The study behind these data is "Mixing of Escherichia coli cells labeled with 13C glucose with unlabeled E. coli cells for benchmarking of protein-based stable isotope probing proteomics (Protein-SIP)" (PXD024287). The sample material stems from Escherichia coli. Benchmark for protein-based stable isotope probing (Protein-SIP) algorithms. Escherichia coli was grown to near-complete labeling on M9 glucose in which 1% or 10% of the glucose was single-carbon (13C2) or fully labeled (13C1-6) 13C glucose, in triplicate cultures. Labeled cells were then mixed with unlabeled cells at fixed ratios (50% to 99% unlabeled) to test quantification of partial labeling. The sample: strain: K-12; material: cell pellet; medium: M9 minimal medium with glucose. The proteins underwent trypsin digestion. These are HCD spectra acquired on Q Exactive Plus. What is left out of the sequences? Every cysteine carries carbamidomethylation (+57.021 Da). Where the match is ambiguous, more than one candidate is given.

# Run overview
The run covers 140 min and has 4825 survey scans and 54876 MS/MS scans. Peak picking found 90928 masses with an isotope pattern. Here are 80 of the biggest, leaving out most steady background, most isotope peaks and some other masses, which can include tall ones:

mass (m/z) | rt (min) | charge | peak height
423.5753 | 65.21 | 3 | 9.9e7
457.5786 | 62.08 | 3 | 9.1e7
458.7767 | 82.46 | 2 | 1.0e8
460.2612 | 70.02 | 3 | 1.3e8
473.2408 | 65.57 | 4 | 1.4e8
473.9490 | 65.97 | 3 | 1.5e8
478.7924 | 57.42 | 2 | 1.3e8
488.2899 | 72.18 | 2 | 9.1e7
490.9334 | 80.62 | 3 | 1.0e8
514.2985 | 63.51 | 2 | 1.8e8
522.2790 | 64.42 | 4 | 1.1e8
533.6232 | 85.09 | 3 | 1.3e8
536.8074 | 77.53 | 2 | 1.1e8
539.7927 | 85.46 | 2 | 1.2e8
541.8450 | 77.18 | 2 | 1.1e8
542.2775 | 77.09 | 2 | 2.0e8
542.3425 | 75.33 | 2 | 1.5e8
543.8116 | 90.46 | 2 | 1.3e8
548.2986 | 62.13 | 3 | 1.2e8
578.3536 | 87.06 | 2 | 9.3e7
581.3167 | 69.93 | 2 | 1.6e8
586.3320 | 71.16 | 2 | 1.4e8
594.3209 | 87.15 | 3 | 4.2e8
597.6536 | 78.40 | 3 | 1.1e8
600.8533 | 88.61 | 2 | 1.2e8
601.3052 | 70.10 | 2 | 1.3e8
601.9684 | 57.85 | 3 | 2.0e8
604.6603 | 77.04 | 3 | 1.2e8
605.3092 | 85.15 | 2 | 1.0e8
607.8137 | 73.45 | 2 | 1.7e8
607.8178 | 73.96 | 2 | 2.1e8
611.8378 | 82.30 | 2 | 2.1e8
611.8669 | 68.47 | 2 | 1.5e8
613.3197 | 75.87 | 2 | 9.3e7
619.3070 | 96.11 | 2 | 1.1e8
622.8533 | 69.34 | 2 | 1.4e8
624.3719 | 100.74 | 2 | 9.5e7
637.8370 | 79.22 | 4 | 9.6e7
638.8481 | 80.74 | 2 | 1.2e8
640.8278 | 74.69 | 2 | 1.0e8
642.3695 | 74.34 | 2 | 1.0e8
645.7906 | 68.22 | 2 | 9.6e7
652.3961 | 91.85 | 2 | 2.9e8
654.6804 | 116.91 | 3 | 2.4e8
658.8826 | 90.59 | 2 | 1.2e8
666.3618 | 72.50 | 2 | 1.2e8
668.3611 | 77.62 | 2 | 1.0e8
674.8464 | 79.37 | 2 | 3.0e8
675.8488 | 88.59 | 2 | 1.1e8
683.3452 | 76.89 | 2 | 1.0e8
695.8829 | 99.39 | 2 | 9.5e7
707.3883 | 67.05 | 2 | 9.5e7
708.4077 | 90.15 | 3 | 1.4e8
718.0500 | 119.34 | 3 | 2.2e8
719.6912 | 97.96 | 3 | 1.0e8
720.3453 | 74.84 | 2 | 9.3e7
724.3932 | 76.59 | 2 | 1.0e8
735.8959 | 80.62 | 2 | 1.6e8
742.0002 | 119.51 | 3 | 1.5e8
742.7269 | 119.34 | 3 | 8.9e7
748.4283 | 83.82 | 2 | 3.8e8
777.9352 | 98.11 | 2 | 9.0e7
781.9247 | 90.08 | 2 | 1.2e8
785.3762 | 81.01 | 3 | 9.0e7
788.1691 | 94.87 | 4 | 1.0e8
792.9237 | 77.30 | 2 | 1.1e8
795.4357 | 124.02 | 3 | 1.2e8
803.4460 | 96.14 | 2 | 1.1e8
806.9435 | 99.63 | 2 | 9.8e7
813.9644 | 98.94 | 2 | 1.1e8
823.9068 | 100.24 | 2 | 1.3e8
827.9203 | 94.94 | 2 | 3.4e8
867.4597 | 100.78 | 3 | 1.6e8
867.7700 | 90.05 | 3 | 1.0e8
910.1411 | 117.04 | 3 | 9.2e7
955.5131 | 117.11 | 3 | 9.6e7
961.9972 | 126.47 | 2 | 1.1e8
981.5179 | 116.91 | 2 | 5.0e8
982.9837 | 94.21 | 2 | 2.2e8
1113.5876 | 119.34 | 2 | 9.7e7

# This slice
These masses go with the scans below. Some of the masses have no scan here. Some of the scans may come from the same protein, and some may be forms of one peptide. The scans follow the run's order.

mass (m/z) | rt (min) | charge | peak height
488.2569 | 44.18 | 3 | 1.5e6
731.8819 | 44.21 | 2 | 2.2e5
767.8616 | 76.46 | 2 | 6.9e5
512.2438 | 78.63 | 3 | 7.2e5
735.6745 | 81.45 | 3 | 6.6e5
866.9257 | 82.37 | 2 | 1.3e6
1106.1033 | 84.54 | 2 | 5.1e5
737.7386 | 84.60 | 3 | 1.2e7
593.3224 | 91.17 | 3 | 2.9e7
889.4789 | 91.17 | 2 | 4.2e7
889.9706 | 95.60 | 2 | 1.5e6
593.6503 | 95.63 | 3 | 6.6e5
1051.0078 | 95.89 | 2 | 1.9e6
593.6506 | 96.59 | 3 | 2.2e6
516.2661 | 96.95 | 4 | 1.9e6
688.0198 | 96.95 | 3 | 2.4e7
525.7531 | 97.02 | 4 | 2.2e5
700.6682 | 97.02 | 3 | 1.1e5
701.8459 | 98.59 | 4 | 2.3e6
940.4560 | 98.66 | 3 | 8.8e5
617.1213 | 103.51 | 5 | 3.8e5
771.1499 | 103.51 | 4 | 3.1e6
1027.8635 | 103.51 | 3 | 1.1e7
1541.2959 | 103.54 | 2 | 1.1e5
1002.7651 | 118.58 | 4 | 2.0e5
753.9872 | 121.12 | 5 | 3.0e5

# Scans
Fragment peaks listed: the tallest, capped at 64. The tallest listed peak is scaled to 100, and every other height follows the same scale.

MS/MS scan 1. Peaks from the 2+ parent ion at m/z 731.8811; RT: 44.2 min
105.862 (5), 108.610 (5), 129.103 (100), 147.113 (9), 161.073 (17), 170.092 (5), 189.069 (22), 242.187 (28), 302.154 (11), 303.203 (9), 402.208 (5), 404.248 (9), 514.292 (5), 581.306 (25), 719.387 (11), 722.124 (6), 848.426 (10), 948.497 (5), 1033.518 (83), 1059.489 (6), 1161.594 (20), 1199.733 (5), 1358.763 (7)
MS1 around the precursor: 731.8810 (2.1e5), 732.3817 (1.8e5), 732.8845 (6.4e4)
Sequence: GMLKGQESEVTGVK, 99%
Marked peaks:
y(1)-H2O+ 129.103
y(1)+ 147.113
a(2)+ 161.073
b(2)+ 189.069
internal-LK 242.187
b(3)+ 302.154
y(3)+ 303.203
y(4)+ 404.248
y(11)++ 581.306
y(7)+ 719.387
y(8)+ 848.426
y(10)+ 1033.518
y(11)+ 1161.594

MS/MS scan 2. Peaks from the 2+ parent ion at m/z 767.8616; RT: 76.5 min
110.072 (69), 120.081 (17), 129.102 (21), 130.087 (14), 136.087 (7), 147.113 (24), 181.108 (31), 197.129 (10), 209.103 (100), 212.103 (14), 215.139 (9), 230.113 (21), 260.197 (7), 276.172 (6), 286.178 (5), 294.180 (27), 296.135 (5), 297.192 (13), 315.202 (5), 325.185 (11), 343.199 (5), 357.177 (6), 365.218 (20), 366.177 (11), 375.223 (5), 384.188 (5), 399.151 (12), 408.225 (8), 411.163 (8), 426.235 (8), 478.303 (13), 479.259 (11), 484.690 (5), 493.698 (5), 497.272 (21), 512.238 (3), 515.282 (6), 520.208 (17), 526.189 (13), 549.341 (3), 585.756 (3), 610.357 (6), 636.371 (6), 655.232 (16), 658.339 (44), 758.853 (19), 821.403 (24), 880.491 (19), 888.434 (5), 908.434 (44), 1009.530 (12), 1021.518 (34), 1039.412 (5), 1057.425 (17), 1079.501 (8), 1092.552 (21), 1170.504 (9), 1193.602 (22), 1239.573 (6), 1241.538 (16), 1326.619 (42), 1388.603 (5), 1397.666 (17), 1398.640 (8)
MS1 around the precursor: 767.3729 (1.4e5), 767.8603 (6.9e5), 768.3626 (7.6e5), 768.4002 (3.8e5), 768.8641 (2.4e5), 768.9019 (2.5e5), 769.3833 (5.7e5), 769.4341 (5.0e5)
Sequence: HASDDEPFSALAFK, 99%
Marked peaks:
immonium H 110.072
immonium F 120.081
y(1)-H2O+ 129.102
y(1)-NH3+ 130.087
y(1)+ 147.113
a(2)+ 181.108
b(2)+ 209.103
y(2)-H2O+ 276.172
y(2)+ 294.180
b(3)+ 296.135
y(3)+ 365.218
b(4)+ 411.163
y(4)+ 478.303
b(9)-H2O++ 484.690
b(9)++ 493.698
b(10)-H2O++ 520.208
b(5)+ 526.189
y(5)+ 549.341
b(11)++ 585.756
y(6)+ 636.371
b(6)+ 655.232
precursor-H2O++ 758.853
y(8)+ 880.491
y(9)+ 1009.530
b(10)-H2O+ 1039.412
b(10)+ 1057.425
b(11)+ 1170.504
b(12)+ 1241.538
y(12)+ 1326.619
b(13)+ 1388.603
y(13)+ 1397.666
Likely interfering peptide: AGTLTALSYPADDIK [z=2] - b(3)+ 230.113, y(2)+ 260.197, b(4)+ 343.199, y(3)+ 375.223, b(6)+ 515.282, y(6)+ 658.339, y(7)+ 821.403, y(8)+ 908.434, y(9)+ 1021.518, y(10)+ 1092.552, y(11)+ 1193.602

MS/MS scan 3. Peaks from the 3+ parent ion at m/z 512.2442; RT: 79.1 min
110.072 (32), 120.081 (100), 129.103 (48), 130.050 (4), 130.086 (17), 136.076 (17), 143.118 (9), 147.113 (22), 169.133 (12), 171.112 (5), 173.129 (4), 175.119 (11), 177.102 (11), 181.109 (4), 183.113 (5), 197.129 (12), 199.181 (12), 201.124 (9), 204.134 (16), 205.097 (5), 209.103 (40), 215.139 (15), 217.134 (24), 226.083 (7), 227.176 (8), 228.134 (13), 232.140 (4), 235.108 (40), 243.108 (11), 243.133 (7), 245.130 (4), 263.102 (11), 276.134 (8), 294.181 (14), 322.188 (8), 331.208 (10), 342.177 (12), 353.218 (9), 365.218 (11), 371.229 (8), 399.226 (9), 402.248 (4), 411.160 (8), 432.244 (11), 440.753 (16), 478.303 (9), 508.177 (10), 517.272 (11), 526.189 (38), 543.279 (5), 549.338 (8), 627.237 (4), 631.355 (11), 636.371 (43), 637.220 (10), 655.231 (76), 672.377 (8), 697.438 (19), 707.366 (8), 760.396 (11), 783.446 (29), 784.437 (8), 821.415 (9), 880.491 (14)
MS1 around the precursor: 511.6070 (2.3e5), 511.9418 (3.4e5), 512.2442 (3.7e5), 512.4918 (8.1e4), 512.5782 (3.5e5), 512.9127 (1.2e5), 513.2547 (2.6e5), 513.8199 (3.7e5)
Same neutral mass as scan 2, in a different charge state, but 3 min later. Recurring here: scan 2's b(6)+, y(1)+, y(2)+, y(3)+, y(4)+, y(5)+, y(6)+ and y(8)+.
Sequence: HASDDEPFSALAFK, 99%
Marked peaks:
immonium H 110.072
immonium F 120.081
y(1)-H2O+ 129.103
y(1)-NH3+ 130.086
y(1)+ 147.113
a(2)+ 181.109
y(3)++ 183.113
b(2)+ 209.103
internal-PF-CO 217.134
internal-FS 235.108
internal-PF 245.130
y(2)+ 294.181
y(3)+ 365.218
b(4)+ 411.160
y(8)++ 440.753
y(4)+ 478.303
b(5)-H2O+ 508.177
b(5)+ 526.189
y(5)+ 549.338
a(6)+ 627.237
y(6)+ 636.371
b(6)-H2O+ 637.220
b(6)+ 655.231
y(7)+ 783.446
y(8)+ 880.491

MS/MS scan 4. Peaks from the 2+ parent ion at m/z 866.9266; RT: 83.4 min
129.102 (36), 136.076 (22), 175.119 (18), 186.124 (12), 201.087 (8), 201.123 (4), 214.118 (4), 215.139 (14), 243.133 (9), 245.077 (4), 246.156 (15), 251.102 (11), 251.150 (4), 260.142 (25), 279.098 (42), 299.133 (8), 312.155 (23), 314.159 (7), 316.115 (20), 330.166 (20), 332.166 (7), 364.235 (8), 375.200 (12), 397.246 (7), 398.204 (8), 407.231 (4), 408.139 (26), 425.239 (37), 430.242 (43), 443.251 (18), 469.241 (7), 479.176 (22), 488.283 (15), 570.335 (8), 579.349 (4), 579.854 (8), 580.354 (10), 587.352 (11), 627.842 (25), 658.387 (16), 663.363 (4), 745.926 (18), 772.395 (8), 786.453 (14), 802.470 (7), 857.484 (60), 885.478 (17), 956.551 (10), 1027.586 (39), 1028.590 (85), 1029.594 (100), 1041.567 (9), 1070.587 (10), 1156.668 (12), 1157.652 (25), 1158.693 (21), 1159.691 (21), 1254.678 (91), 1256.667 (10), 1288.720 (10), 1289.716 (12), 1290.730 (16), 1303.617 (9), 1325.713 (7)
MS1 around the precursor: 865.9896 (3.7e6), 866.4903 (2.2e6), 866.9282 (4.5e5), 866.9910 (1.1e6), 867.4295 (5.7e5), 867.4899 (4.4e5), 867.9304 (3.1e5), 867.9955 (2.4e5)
Sequence: YDEAPSNVAQAVIEAR, 99%
Marked peaks:
immonium Y 136.076
y(1)+ 175.119
y(2)+ 246.156
a(2)+ 251.102
b(2)+ 279.098
internal-PSN 299.133
internal-DEA 316.115
y(3)+ 375.200
internal-PSNV 398.204
b(3)+ 408.139
internal-PSNVA 469.241
b(4)+ 479.176
y(4)+ 488.283
y(5)+ 587.352
y(12)++ 627.842
y(6)+ 658.387
y(13)++ 663.363
y(7)+ 786.453
y(8)+ 857.484
y(9)+ 956.551
y(10)+ 1070.587
y(12)+ 1254.678
y(13)+ 1325.713

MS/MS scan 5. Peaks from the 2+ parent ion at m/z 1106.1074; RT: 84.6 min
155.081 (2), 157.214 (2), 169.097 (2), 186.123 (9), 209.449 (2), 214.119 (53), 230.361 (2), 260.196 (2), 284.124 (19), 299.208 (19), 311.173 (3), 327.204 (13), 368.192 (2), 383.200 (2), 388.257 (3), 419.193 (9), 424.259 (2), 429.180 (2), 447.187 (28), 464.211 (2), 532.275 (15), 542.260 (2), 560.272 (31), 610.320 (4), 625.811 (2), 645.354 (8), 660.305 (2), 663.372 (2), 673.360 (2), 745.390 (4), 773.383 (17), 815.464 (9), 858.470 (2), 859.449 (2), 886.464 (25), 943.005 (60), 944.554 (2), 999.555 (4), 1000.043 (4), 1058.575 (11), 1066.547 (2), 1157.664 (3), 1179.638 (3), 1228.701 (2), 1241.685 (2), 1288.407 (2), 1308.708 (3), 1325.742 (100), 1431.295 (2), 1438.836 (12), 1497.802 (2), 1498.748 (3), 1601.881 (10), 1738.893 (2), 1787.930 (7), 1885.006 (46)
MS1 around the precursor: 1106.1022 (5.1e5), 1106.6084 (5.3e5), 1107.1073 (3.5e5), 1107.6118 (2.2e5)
Sequence: GGVIPGEYIPAVDKGIQEQLK, 99%
Marked peaks:
internal-PG 155.081
internal-PA 169.097
a(3)+ 186.123
b(3)+ 214.119
y(2)+ 260.196
internal-PGE 284.124
a(4)+ 299.208
b(4)+ 327.204
y(3)+ 388.257
b(5)+ 424.259
internal-PGEY 447.187
internal-PGEYI 560.272
b(7)+ 610.320
y(5)+ 645.354
y(12)++ 663.372
a(8)+ 745.390
b(8)+ 773.383
y(7)+ 815.464
a(9)+ 858.470
b(9)+ 886.464
y(17)++ 943.005
y(18)++ 999.555
y(9)+ 1058.575
y(10)+ 1157.664
y(11)+ 1228.701
y(12)-NH3+ 1308.708
y(12)+ 1325.742
y(13)+ 1438.836
y(14)+ 1601.881
y(16)+ 1787.930
y(17)+ 1885.006

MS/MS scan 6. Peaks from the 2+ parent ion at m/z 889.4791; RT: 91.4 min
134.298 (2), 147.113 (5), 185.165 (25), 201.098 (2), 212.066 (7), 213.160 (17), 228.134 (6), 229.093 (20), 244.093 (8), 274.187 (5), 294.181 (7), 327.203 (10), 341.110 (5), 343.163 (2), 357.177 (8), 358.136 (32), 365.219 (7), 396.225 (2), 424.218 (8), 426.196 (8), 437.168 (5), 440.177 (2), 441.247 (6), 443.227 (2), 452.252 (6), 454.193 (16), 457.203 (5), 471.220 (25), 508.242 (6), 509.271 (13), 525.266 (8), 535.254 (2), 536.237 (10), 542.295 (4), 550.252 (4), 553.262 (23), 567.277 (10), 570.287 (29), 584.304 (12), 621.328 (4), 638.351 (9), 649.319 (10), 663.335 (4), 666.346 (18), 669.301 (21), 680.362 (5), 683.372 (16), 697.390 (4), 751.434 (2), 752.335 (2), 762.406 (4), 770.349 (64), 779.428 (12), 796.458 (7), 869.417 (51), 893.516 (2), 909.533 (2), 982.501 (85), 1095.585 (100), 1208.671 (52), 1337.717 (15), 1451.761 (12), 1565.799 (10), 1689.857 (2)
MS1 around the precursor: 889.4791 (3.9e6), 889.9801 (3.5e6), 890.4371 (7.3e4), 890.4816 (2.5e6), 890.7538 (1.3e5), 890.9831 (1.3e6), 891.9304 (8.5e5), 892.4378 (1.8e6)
Sequence: VLNNEIILVTCGSAFK, 99%
Marked peaks:
y(1)+ 147.113
a(2)+ 185.165
internal-NN-CO 201.098
b(2)+ 213.160
internal-LN 228.134
internal-NN 229.093
internal-NE 244.093
y(2)+ 294.181
b(3)+ 327.203
internal-NEI 357.177
internal-NNE 358.136
y(3)+ 365.219
b(4)-NH3+ 424.218
b(4)+ 441.247
y(4)+ 452.252
internal-LNNE 471.220
y(5)+ 509.271
a(5)+ 542.295
b(5)-NH3+ 553.262
b(5)+ 570.287
b(6)-NH3+ 666.346
y(6)+ 669.301
b(6)+ 683.372
y(7)-H2O+ 752.335
y(7)+ 770.349
b(7)-NH3+ 779.428
b(7)+ 796.458
y(8)+ 869.417
b(8)+ 909.533
y(9)+ 982.501
y(10)+ 1095.585
y(11)+ 1208.671
y(12)+ 1337.717
y(13)+ 1451.761
y(14)+ 1565.799

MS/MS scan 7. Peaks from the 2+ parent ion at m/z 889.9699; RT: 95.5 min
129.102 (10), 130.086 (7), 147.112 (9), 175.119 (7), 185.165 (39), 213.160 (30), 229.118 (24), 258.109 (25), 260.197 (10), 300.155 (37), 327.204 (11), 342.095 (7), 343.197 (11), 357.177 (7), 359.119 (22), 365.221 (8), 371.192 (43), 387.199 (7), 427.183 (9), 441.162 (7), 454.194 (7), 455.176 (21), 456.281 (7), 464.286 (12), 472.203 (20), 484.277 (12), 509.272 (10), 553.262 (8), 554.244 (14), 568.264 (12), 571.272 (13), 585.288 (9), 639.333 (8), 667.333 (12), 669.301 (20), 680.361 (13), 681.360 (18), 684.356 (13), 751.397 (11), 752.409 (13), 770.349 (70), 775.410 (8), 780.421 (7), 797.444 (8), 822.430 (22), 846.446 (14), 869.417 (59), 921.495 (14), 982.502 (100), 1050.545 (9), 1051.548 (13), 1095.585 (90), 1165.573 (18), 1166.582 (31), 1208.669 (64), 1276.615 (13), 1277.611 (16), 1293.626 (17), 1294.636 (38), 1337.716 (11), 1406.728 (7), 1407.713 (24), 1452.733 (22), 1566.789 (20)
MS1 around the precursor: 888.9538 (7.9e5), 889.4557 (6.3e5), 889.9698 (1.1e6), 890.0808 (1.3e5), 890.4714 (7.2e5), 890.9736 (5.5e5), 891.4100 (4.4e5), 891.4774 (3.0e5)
Compared with scan 6, the neutral mass is about 0.98 Da heavier. Shared peaks include scan 6's y(5)+, y(6)+, y(7)+, y(8)+, y(9)+, y(10)+, y(11)+ and y(12)+. Moved by the same mass: scan 6's b(5)+ to 571.272, b(6)+ to 684.356, b(7)+ to 797.444, y(13)+ to 1452.733, y(14)+ to 1566.789.
Sequence: VLNN(+0.98)EIILVTCGSAFK, 95%
Marked peaks:
y(1)-H2O+ 129.102
y(1)-NH3+ 130.086
y(1)+ 147.112
a(2)+ 185.165
b(2)+ 213.160
b(3)+ 327.204
internal-NN(+0.98)E 359.119
y(3)+ 365.221
internal-LNN(+0.98)E 472.203
y(5)+ 509.272
b(5)-H2O+ 553.262
b(5)-NH3+ 554.244
b(5)+ 571.272
b(6)-NH3+ 667.333
y(6)+ 669.301
b(6)+ 684.356
y(7)+ 770.349
b(7)+ 797.444
y(8)+ 869.417
y(9)+ 982.502
y(10)+ 1095.585
y(11)+ 1208.669
y(12)+ 1337.716
y(13)+ 1452.733
y(14)+ 1566.789

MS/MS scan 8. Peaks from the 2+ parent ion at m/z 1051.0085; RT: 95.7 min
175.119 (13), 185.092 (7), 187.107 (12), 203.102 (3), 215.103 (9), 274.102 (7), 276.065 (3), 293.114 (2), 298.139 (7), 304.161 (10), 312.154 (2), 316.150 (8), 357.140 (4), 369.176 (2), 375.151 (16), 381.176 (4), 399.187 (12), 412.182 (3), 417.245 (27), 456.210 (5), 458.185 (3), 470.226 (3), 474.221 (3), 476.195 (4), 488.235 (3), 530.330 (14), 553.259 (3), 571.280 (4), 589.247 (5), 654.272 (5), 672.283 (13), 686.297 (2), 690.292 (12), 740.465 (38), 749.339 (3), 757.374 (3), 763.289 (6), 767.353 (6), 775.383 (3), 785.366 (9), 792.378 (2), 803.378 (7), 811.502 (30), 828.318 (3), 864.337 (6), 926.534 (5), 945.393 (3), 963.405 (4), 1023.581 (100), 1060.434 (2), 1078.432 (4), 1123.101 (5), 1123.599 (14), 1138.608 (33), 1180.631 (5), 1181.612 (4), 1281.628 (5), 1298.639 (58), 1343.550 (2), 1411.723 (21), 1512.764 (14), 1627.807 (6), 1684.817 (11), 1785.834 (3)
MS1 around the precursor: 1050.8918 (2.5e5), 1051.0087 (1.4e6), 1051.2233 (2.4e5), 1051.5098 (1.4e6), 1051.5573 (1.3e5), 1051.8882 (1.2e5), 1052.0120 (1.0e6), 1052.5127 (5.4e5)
Sequence: DVTTGDTLCDPDAPIILER, 99%
Marked peaks:
y(1)+ 175.119
internal-TT-H2O 185.092
a(2)+ 187.107
internal-TT 203.102
b(2)+ 215.103
internal-TGD 274.102
internal-CD 276.065
b(3)-H2O+ 298.139
y(2)+ 304.161
b(3)+ 316.150
internal-TTGD 375.151
internal-PDAP 381.176
b(4)-H2O+ 399.187
y(3)+ 417.245
b(5)-H2O+ 456.210
b(5)+ 474.221
y(4)+ 530.330
b(6)+ 589.247
b(7)-H2O+ 672.283
b(7)+ 690.292
y(6)+ 740.465
a(8)+ 775.383
b(8)-H2O+ 785.366
b(8)+ 803.378
y(7)+ 811.502
y(8)+ 926.534
b(9)-H2O+ 945.393
b(9)+ 963.405
y(9)+ 1023.581
b(10)+ 1078.432
y(10)+ 1138.608
y(11)+ 1298.639
b(13)-H2O+ 1343.550
y(12)+ 1411.723
y(13)+ 1512.764
y(14)+ 1627.807
y(15)+ 1684.817

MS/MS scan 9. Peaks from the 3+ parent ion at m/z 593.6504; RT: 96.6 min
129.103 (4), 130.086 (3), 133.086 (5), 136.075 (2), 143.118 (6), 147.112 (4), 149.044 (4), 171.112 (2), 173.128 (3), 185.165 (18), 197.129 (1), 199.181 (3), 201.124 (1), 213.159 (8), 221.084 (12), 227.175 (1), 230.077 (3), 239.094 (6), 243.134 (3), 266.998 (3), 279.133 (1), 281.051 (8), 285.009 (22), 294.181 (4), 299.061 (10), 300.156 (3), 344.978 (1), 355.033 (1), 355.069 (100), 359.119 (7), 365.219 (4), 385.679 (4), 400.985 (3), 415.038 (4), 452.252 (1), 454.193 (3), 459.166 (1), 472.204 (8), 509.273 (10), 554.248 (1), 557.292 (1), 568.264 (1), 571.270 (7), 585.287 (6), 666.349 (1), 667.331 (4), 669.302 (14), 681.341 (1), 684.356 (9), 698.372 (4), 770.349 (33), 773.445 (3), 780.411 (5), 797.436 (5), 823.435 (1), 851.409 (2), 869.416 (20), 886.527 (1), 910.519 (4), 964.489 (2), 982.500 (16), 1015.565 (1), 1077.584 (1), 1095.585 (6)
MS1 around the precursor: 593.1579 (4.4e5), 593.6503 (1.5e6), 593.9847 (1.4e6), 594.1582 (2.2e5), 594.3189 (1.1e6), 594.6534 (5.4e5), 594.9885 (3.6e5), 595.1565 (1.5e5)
The same neutral mass as scan 7, at another charge. A modification may sit on another residue here, which would move the fragments between the two sites. Shared peaks include that scan's y(1)+, y(3)+, y(5)+, y(6)+, y(7)+, y(8)+, y(9)+ and y(10)+.
Sequence: VLN(+0.98)NEIILVTCGSAFK, 65% / VLNN(+0.98)EIILVTCGSAFK, 35%
The fragments leave the site open.
Marked peaks for the leading candidate:
y(1)-H2O+ 129.103
y(1)-NH3+ 130.086
y(1)+ 147.112
internal-VT-CO 173.128
a(2)+ 185.165
internal-II-CO 199.181
internal-VT 201.124
b(2)+ 213.159
internal-II 227.175
internal-N(+0.98)N 230.077
internal-EI 243.134
y(2)+ 294.181
internal-N(+0.98)NE 359.119
y(3)+ 365.219
y(7)++ 385.679
y(4)+ 452.252
internal-LN(+0.98)NE 472.204
y(5)+ 509.273
b(5)-NH3+ 554.248
b(5)+ 571.270
b(6)-H2O+ 666.349
b(6)-NH3+ 667.331
y(6)+ 669.302
b(6)+ 684.356
y(7)+ 770.349
b(7)-NH3+ 780.411
b(7)+ 797.436
y(8)-H2O+ 851.409
y(8)+ 869.416
b(8)+ 910.519
y(9)-H2O+ 964.489
y(9)+ 982.500
y(10)-H2O+ 1077.584
y(10)+ 1095.585

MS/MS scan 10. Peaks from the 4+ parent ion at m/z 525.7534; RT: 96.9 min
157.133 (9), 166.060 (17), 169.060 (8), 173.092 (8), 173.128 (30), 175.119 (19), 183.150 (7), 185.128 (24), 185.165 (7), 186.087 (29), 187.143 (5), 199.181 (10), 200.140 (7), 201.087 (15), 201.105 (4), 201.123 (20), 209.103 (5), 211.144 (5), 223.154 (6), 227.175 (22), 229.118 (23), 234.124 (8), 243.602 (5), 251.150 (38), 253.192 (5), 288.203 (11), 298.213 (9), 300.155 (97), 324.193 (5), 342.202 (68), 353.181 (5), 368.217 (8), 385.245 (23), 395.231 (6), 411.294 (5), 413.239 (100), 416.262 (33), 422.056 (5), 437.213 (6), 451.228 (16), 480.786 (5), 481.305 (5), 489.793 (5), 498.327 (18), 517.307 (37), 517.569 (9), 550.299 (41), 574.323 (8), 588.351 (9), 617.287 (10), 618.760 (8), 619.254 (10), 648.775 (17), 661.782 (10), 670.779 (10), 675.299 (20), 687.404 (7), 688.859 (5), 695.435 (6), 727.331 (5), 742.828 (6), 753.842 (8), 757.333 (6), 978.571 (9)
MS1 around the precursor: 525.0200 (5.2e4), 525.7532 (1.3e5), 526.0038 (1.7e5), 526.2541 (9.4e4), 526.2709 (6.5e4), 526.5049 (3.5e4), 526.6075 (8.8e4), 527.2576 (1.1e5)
Sequence: IHAEVPLSEMFGYATQLR + a calcium ion in place of two protons (+37.947 Da) (site open), 90%
Marked peaks:
y(1)+ 175.119
a(2)+ 223.154
b(2)+ 251.150
y(2)+ 288.203
internal-AEV 300.155
y(3)+ 416.262
internal-HAEV 437.213
b(4)+ 451.228
y(4)+ 517.307
b(5)+ 550.299
y(5)+ 588.351
y(10)-NH3++ 618.760
y(11)-H2O++ 661.782
y(11)++ 670.779
b(12)++ 675.299
y(12)++ 727.331

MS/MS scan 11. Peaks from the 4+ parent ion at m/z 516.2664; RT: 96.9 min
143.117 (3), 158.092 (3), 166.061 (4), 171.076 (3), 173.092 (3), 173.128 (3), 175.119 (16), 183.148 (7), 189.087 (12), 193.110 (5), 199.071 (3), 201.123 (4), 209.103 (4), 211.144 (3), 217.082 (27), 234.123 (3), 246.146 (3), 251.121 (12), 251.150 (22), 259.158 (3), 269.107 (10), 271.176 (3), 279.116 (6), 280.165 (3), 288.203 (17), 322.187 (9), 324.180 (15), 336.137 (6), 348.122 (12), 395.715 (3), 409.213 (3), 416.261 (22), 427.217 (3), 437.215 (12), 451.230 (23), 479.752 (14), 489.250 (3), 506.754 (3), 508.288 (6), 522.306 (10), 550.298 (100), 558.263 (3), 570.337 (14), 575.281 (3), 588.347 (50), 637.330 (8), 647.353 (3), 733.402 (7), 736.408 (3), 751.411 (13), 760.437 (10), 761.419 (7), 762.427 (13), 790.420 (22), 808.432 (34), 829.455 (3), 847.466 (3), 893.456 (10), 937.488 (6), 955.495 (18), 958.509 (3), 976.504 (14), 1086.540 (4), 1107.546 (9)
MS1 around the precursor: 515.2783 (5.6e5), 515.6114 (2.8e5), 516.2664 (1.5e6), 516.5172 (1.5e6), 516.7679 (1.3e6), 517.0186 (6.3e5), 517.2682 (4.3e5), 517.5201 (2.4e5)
Against scan 10, the neutral mass is about 37.95 Da lighter. Shared peaks include scan 10's b(2)+, b(4)+, b(5)+, y(1)+, y(2)+, y(3)+ and y(5)+.
Sequence: IHAEVPLSEMFGYATQLR, 99%
Marked peaks:
y(1)-NH3+ 158.092
internal-AT 173.092
internal-LS-CO 173.128
y(1)+ 175.119
internal-PL-CO 183.148
internal-SE-CO 189.087
internal-SE-H2O 199.071
internal-LS 201.123
internal-HA 209.103
internal-PL 211.144
internal-SE 217.082
internal-MF-CO 251.121
b(2)+ 251.150
y(4)++ 259.158
y(2)-NH3+ 271.176
internal-MF 279.116
y(2)+ 288.203
b(3)+ 322.187
b(6)++ 324.180
internal-MFG 336.137
internal-SEM 348.122
y(7)-H2O++ 395.715
y(3)+ 416.261
internal-PLSE 427.217
internal-HAEV 437.215
b(4)+ 451.230
b(9)-H2O++ 479.752
a(5)+ 522.306
b(5)+ 550.298
internal-PLSEM 558.263
y(5)-H2O+ 570.337
y(5)+ 588.347
b(6)+ 647.353
y(6)-H2O+ 733.402
y(6)+ 751.411
b(7)+ 760.437
y(7)-H2O+ 790.420
y(7)+ 808.432
b(8)-H2O+ 829.455
b(8)+ 847.466
y(8)-H2O+ 937.488
y(8)+ 955.495
b(9)+ 976.504
y(9)+ 1086.540
b(10)+ 1107.546

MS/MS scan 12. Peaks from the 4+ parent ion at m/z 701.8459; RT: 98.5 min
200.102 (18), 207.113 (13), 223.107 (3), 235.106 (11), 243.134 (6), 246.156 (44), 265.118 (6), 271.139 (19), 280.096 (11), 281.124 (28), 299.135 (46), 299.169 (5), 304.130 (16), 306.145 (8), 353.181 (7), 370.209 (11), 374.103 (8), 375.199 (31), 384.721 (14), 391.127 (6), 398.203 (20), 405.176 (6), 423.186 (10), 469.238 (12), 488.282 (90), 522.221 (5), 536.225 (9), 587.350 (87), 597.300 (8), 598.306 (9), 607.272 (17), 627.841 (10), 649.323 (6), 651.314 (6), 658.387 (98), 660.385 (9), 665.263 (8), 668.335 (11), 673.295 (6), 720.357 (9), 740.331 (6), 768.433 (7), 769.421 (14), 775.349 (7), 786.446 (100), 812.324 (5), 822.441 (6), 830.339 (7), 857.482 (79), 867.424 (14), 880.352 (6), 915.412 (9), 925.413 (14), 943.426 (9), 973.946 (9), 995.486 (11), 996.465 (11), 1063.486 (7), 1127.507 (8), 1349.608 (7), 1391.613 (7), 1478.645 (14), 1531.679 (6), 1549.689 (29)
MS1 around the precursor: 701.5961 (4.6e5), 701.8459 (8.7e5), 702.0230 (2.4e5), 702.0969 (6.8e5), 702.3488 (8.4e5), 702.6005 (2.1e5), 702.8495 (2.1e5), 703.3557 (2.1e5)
Sequence: ASYTMEFLKYDEAPSNVAQAVIEAR picked at isotope +1, 99%
Marked peaks:
internal-AQ 200.102
internal-IE 243.134
y(2)+ 246.156
internal-YT 265.118
internal-AQA 271.139
internal-PSN-H2O 281.124
internal-PSN 299.135
internal-VAQ 299.169
b(3)-H2O+ 304.130
internal-VAQA 370.209
y(3)+ 375.199
y(7)-H2O++ 384.721
internal-PSNV 398.203
b(4)-H2O+ 405.176
b(4)+ 423.186
internal-PSNVA 469.238
y(4)+ 488.282
y(5)+ 587.350
internal-PSNVAQ 597.300
internal-PSNVAQ 13C 598.306
y(12)++ 627.841
y(6)+ 658.387
b(6)-H2O+ 665.263
y(7)-H2O+ 768.433
y(7)-NH3+ 769.421
b(13)++ 775.349
y(7)+ 786.446
b(7)-H2O+ 812.324
b(7)+ 830.339
y(8)+ 857.482
b(16)-H2O++ 915.412
b(8)-H2O+ 925.413
b(8)+ 943.426
b(17)++ 973.946
b(11)+ 1349.608
b(12)+ 1478.645
b(13)-H2O+ 1531.679
b(13)+ 1549.689

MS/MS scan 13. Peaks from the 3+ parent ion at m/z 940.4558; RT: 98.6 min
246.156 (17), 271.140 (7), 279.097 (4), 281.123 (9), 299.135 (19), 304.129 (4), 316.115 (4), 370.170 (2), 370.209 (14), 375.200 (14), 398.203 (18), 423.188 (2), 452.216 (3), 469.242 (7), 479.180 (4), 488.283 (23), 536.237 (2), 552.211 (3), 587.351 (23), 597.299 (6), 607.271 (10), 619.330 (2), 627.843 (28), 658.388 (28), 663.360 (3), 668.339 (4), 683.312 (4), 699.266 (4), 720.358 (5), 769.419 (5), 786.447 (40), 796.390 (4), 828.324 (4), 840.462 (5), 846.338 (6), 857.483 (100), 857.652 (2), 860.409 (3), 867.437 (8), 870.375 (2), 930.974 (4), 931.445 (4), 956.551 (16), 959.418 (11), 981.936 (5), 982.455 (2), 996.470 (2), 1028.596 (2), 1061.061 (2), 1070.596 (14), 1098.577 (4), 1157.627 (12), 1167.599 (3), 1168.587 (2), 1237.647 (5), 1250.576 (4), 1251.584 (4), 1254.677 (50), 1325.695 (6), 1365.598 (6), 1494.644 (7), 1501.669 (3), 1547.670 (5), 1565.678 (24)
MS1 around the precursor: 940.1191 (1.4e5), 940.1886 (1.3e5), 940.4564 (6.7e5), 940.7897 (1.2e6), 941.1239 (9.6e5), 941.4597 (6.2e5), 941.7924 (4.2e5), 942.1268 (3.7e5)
Compared with scan 4, this peptide measures about 1086.51 Da heavier. The peaks in common include scan 4's y(6)+, y(7)+, y(8)+, y(9)+, y(10)+, y(12)+, y(12)++ and y(13)++. Shifted by that mass: scan 4's b(2)+ to 1365.598 (b(11)+ here), b(3)+ to 1494.644 (b(12)+ here), b(4)+ to 1565.678 (b(13)+ here).
Sequence: ASYTM(+15.99)EFLKYDEAPSNVAQAVIEAR, 99%
Marked peaks:
y(2)+ 246.156
internal-AQA 271.140
internal-YD 279.097
internal-PSN-H2O 281.123
internal-PSN 299.135
b(3)-H2O+ 304.129
internal-DEA 316.115
internal-APSN 370.170
internal-VAQA 370.209
y(3)+ 375.200
internal-PSNV 398.203
b(4)+ 423.188
internal-PSNVA 469.242
internal-YDEA 479.180
y(4)+ 488.283
internal-KYDE 536.237
b(5)-H2O+ 552.211
y(5)+ 587.351
internal-PSNVAQ 597.299
y(12)-NH3++ 619.330
y(12)++ 627.843
y(6)+ 658.388
y(13)++ 663.360
b(6)+ 699.266
y(7)-NH3+ 769.419
y(7)+ 786.447
b(7)-H2O+ 828.324
y(8)-NH3+ 840.462
b(7)+ 846.338
y(8)+ 857.483
y(17)++ 930.974
y(9)+ 956.551
b(8)+ 959.418
b(17)++ 981.936
y(19)++ 1061.061
y(10)+ 1070.596
y(11)+ 1157.627
y(12)-NH3+ 1237.647
b(10)+ 1250.576
b(10)+ 13C 1251.584
y(12)+ 1254.677
b(11)+ 1365.598
b(12)+ 1494.644
b(13)-H2O+ 1547.670
b(13)+ 1565.678

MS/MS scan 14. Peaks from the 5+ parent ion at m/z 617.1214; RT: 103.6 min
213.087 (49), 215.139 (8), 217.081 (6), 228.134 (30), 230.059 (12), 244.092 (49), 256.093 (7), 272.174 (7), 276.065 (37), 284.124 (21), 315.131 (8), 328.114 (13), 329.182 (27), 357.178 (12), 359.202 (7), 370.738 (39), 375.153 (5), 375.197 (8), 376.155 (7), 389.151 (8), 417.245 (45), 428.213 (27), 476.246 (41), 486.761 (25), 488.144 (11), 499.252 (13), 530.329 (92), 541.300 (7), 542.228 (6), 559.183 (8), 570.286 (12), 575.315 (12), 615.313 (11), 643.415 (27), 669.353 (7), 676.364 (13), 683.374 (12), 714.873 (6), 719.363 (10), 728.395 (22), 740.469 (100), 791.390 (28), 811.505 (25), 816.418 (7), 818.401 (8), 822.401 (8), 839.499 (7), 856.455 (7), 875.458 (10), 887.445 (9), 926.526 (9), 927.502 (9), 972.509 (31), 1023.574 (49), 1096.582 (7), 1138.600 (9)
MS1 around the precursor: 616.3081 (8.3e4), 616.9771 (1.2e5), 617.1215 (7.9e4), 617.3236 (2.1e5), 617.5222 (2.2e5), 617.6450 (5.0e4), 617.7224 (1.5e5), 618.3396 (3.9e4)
Relative to scan 8, this peptide measures about 980.57 Da heavier. Recurring here: scan 8's y(3)+, y(4)+, y(6)+, y(7)+, y(8)+, y(9)+ and y(10)+.
Sequence: AGDIAAAIGLKDVTTGDTLCDPDAPIILER, 99%
Marked peaks:
internal-DP 213.087
internal-TL 215.139
internal-DT 217.081
b(3)+ 244.092
internal-CD 276.065
internal-PDA 284.124
internal-DPD 328.114
a(4)+ 329.182
b(4)+ 357.178
y(6)++ 370.738
internal-TTGD 375.153
internal-LCD 389.151
y(3)+ 417.245
b(5)+ 428.213
internal-CDPD 488.144
b(6)+ 499.252
y(4)+ 530.329
b(7)+ 570.286
y(5)+ 643.415
b(8)+ 683.374
y(6)+ 740.469
y(7)+ 811.505
y(8)+ 926.526
b(20)++ 972.509
y(9)+ 1023.574
b(12)+ 1096.582
y(10)+ 1138.600

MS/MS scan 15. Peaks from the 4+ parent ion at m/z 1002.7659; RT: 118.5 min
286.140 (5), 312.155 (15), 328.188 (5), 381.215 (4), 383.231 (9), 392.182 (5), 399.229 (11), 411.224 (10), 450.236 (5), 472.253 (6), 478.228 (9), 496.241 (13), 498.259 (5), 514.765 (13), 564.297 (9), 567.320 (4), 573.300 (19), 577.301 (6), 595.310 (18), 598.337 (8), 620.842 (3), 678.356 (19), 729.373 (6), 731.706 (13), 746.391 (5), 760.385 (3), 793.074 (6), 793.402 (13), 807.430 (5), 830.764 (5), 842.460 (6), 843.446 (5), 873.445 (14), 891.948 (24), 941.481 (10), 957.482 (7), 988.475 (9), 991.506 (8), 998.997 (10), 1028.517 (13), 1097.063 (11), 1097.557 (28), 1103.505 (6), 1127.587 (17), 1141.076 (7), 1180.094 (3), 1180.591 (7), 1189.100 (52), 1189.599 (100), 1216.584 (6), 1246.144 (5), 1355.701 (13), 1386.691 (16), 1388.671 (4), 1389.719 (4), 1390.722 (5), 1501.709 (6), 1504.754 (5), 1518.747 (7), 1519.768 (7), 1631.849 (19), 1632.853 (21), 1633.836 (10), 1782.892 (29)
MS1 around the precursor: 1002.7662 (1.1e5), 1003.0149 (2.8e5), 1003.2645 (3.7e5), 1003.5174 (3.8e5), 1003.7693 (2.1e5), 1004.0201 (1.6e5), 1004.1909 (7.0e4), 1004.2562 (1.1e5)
Sequence: NKGVQAMLDAVIDYLPSPVDVPAIN(+0.98)GILDDGKDTPAER, 98%
Marked peaks:
internal-DAV 286.140
internal-PVD 312.155
internal-VID 328.188
internal-PSPV 381.215
internal-IDY 392.182
internal-PVDV 411.224
y(4)+ 472.253
internal-PSPVD 496.241
b(10)++ 514.765
b(11)++ 564.297
y(5)+ 573.300
internal-PSPVDV 595.310
b(6)+ 598.337
b(12)++ 620.842
b(13)++ 678.356
b(7)+ 729.373
y(21)+++ 731.706
y(23)+++ 793.074
y(23)+++ 13C 793.402
b(15)-H2O++ 807.430
y(24)+++ 830.764
b(8)+ 842.460
y(8)+ 873.445
y(17)++ 891.948
y(18)++ 941.481
b(9)+ 957.482
y(9)+ 988.475
y(19)++ 998.997
b(10)+ 1028.517
y(21)++ 1097.063
y(10)+ 1103.505
b(11)+ 1127.587
y(23)-H2O++ 1180.094
y(23)-NH3++ 1180.591
y(23)++ 1189.100
y(23)++ 13C 1189.599
y(11)+ 1216.584
b(13)+ 1355.701
y(13)+ 1386.691
y(14)+ 1501.709
b(15)+ 1631.849
b(15)+ 13C 1632.853
y(17)+ 1782.892

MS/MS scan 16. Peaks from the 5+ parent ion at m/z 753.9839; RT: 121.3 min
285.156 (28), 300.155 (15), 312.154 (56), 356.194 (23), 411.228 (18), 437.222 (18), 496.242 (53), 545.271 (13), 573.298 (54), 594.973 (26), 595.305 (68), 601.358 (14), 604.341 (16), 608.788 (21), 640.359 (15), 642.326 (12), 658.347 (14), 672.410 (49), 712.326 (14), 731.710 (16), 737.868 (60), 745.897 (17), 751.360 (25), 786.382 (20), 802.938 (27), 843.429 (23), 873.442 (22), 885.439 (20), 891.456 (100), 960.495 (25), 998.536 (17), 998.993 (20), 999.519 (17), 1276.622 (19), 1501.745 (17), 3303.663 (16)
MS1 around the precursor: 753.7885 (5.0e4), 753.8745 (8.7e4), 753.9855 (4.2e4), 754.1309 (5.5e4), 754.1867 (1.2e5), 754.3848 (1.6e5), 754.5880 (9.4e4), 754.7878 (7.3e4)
Against scan 15, this peptide measures about 242.15 Da lighter. Recurring here: that scan's y(5)+, y(8)+, y(19)++ and y(21)+++. Moved by the same mass: scan 15's b(6)+ to 356.194 (b(4)+ here), b(10)+ to 786.382 (b(8)+ here), b(11)+ to 885.439 (b(9)+ here).
Sequence: GVQAMLDAVIDYLPSPVDVPAIN(+0.98)GILDDGKDTPAER, 75%
Marked peaks:
b(3)+ 285.156
internal-LDA 300.155
internal-PVD 312.154
b(4)+ 356.194
y(8)++ 437.222
internal-PSPVD 496.242
y(5)+ 573.298
y(17)+++ 594.973
internal-PSPVDV 595.305
y(11)++ 608.788
y(21)+++ 731.710
y(14)++ 751.360
b(8)+ 786.382
y(16)++ 843.429
y(8)+ 873.442
b(9)+ 885.439
b(10)+ 998.536
y(19)++ 998.993
b(12)+ 1276.622

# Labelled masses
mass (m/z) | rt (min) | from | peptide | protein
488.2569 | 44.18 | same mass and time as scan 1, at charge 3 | GMLKGQESEVTGVK | fusA
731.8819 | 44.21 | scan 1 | GMLKGQESEVTGVK | fusA
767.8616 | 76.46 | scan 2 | HASDDEPFSALAFK | fusA
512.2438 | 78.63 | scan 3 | HASDDEPFSALAFK | fusA
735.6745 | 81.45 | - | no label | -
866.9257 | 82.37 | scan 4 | YDEAPSNVAQAVIEAR | fusA
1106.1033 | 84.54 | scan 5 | GGVIPGEYIPAVDKGIQEQLK | fusA
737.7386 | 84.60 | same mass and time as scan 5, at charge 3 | GGVIPGEYIPAVDKGIQEQLK | fusA
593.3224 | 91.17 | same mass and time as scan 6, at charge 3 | VLNNEIILVTCGSAFK | fusA
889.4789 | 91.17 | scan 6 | VLNNEIILVTCGSAFK | fusA
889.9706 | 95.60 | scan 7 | VLNN(+0.98)EIILVTCGSAFK | fusA
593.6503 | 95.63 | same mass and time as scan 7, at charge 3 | VLNN(+0.98)EIILVTCGSAFK | fusA
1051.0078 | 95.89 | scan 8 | DVTTGDTLCDPDAPIILER | fusA
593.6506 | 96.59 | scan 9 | VLN(+0.98)NEIILVTCGSAFK (site uncertain) | fusA
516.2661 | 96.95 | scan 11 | IHAEVPLSEMFGYATQLR | fusA
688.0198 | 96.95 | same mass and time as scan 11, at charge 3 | IHAEVPLSEMFGYATQLR | fusA
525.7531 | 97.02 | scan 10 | IHAEVPLSEMFGYATQLR with a calcium ion in place of two protons (+37.947 Da); the site is not settled | fusA
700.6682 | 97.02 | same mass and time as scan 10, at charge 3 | IHAEVPLSEMFGYATQLR plus a calcium ion in place of two protons (+37.947 Da), site not determined | fusA
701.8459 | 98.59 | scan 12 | ASYTMEFLKYDEAPSNVAQAVIEAR picked at isotope +1 | fusA
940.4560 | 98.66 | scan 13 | ASYTM(+15.99)EFLKYDEAPSNVAQAVIEAR | fusA
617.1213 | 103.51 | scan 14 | AGDIAAAIGLKDVTTGDTLCDPDAPIILER | fusA
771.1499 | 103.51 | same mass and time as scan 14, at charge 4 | AGDIAAAIGLKDVTTGDTLCDPDAPIILER | fusA
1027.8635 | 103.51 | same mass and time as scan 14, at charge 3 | AGDIAAAIGLKDVTTGDTLCDPDAPIILER | fusA
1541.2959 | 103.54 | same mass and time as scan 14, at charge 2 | AGDIAAAIGLKDVTTGDTLCDPDAPIILER | fusA
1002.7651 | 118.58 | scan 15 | NKGVQAMLDAVIDYLPSPVDVPAIN(+0.98)GILDDGKDTPAER | fusA
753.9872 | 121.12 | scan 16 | GVQAMLDAVIDYLPSPVDVPAIN(+0.98)GILDDGKDTPAER (uncertain) | fusA, if the peptide is right

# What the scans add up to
- Scans 1, 2, 3, 4, 5, 6, 7, 8, 9, 10, 11, 12, 13, 14 and 15: 10 peptides of Elongation factor G (fusA, P0A6N0). These scans cover residues 256-323, 379-408, 542-562, 640-671 and 678-702 of its 704 residues. Scan 16 may belong here too.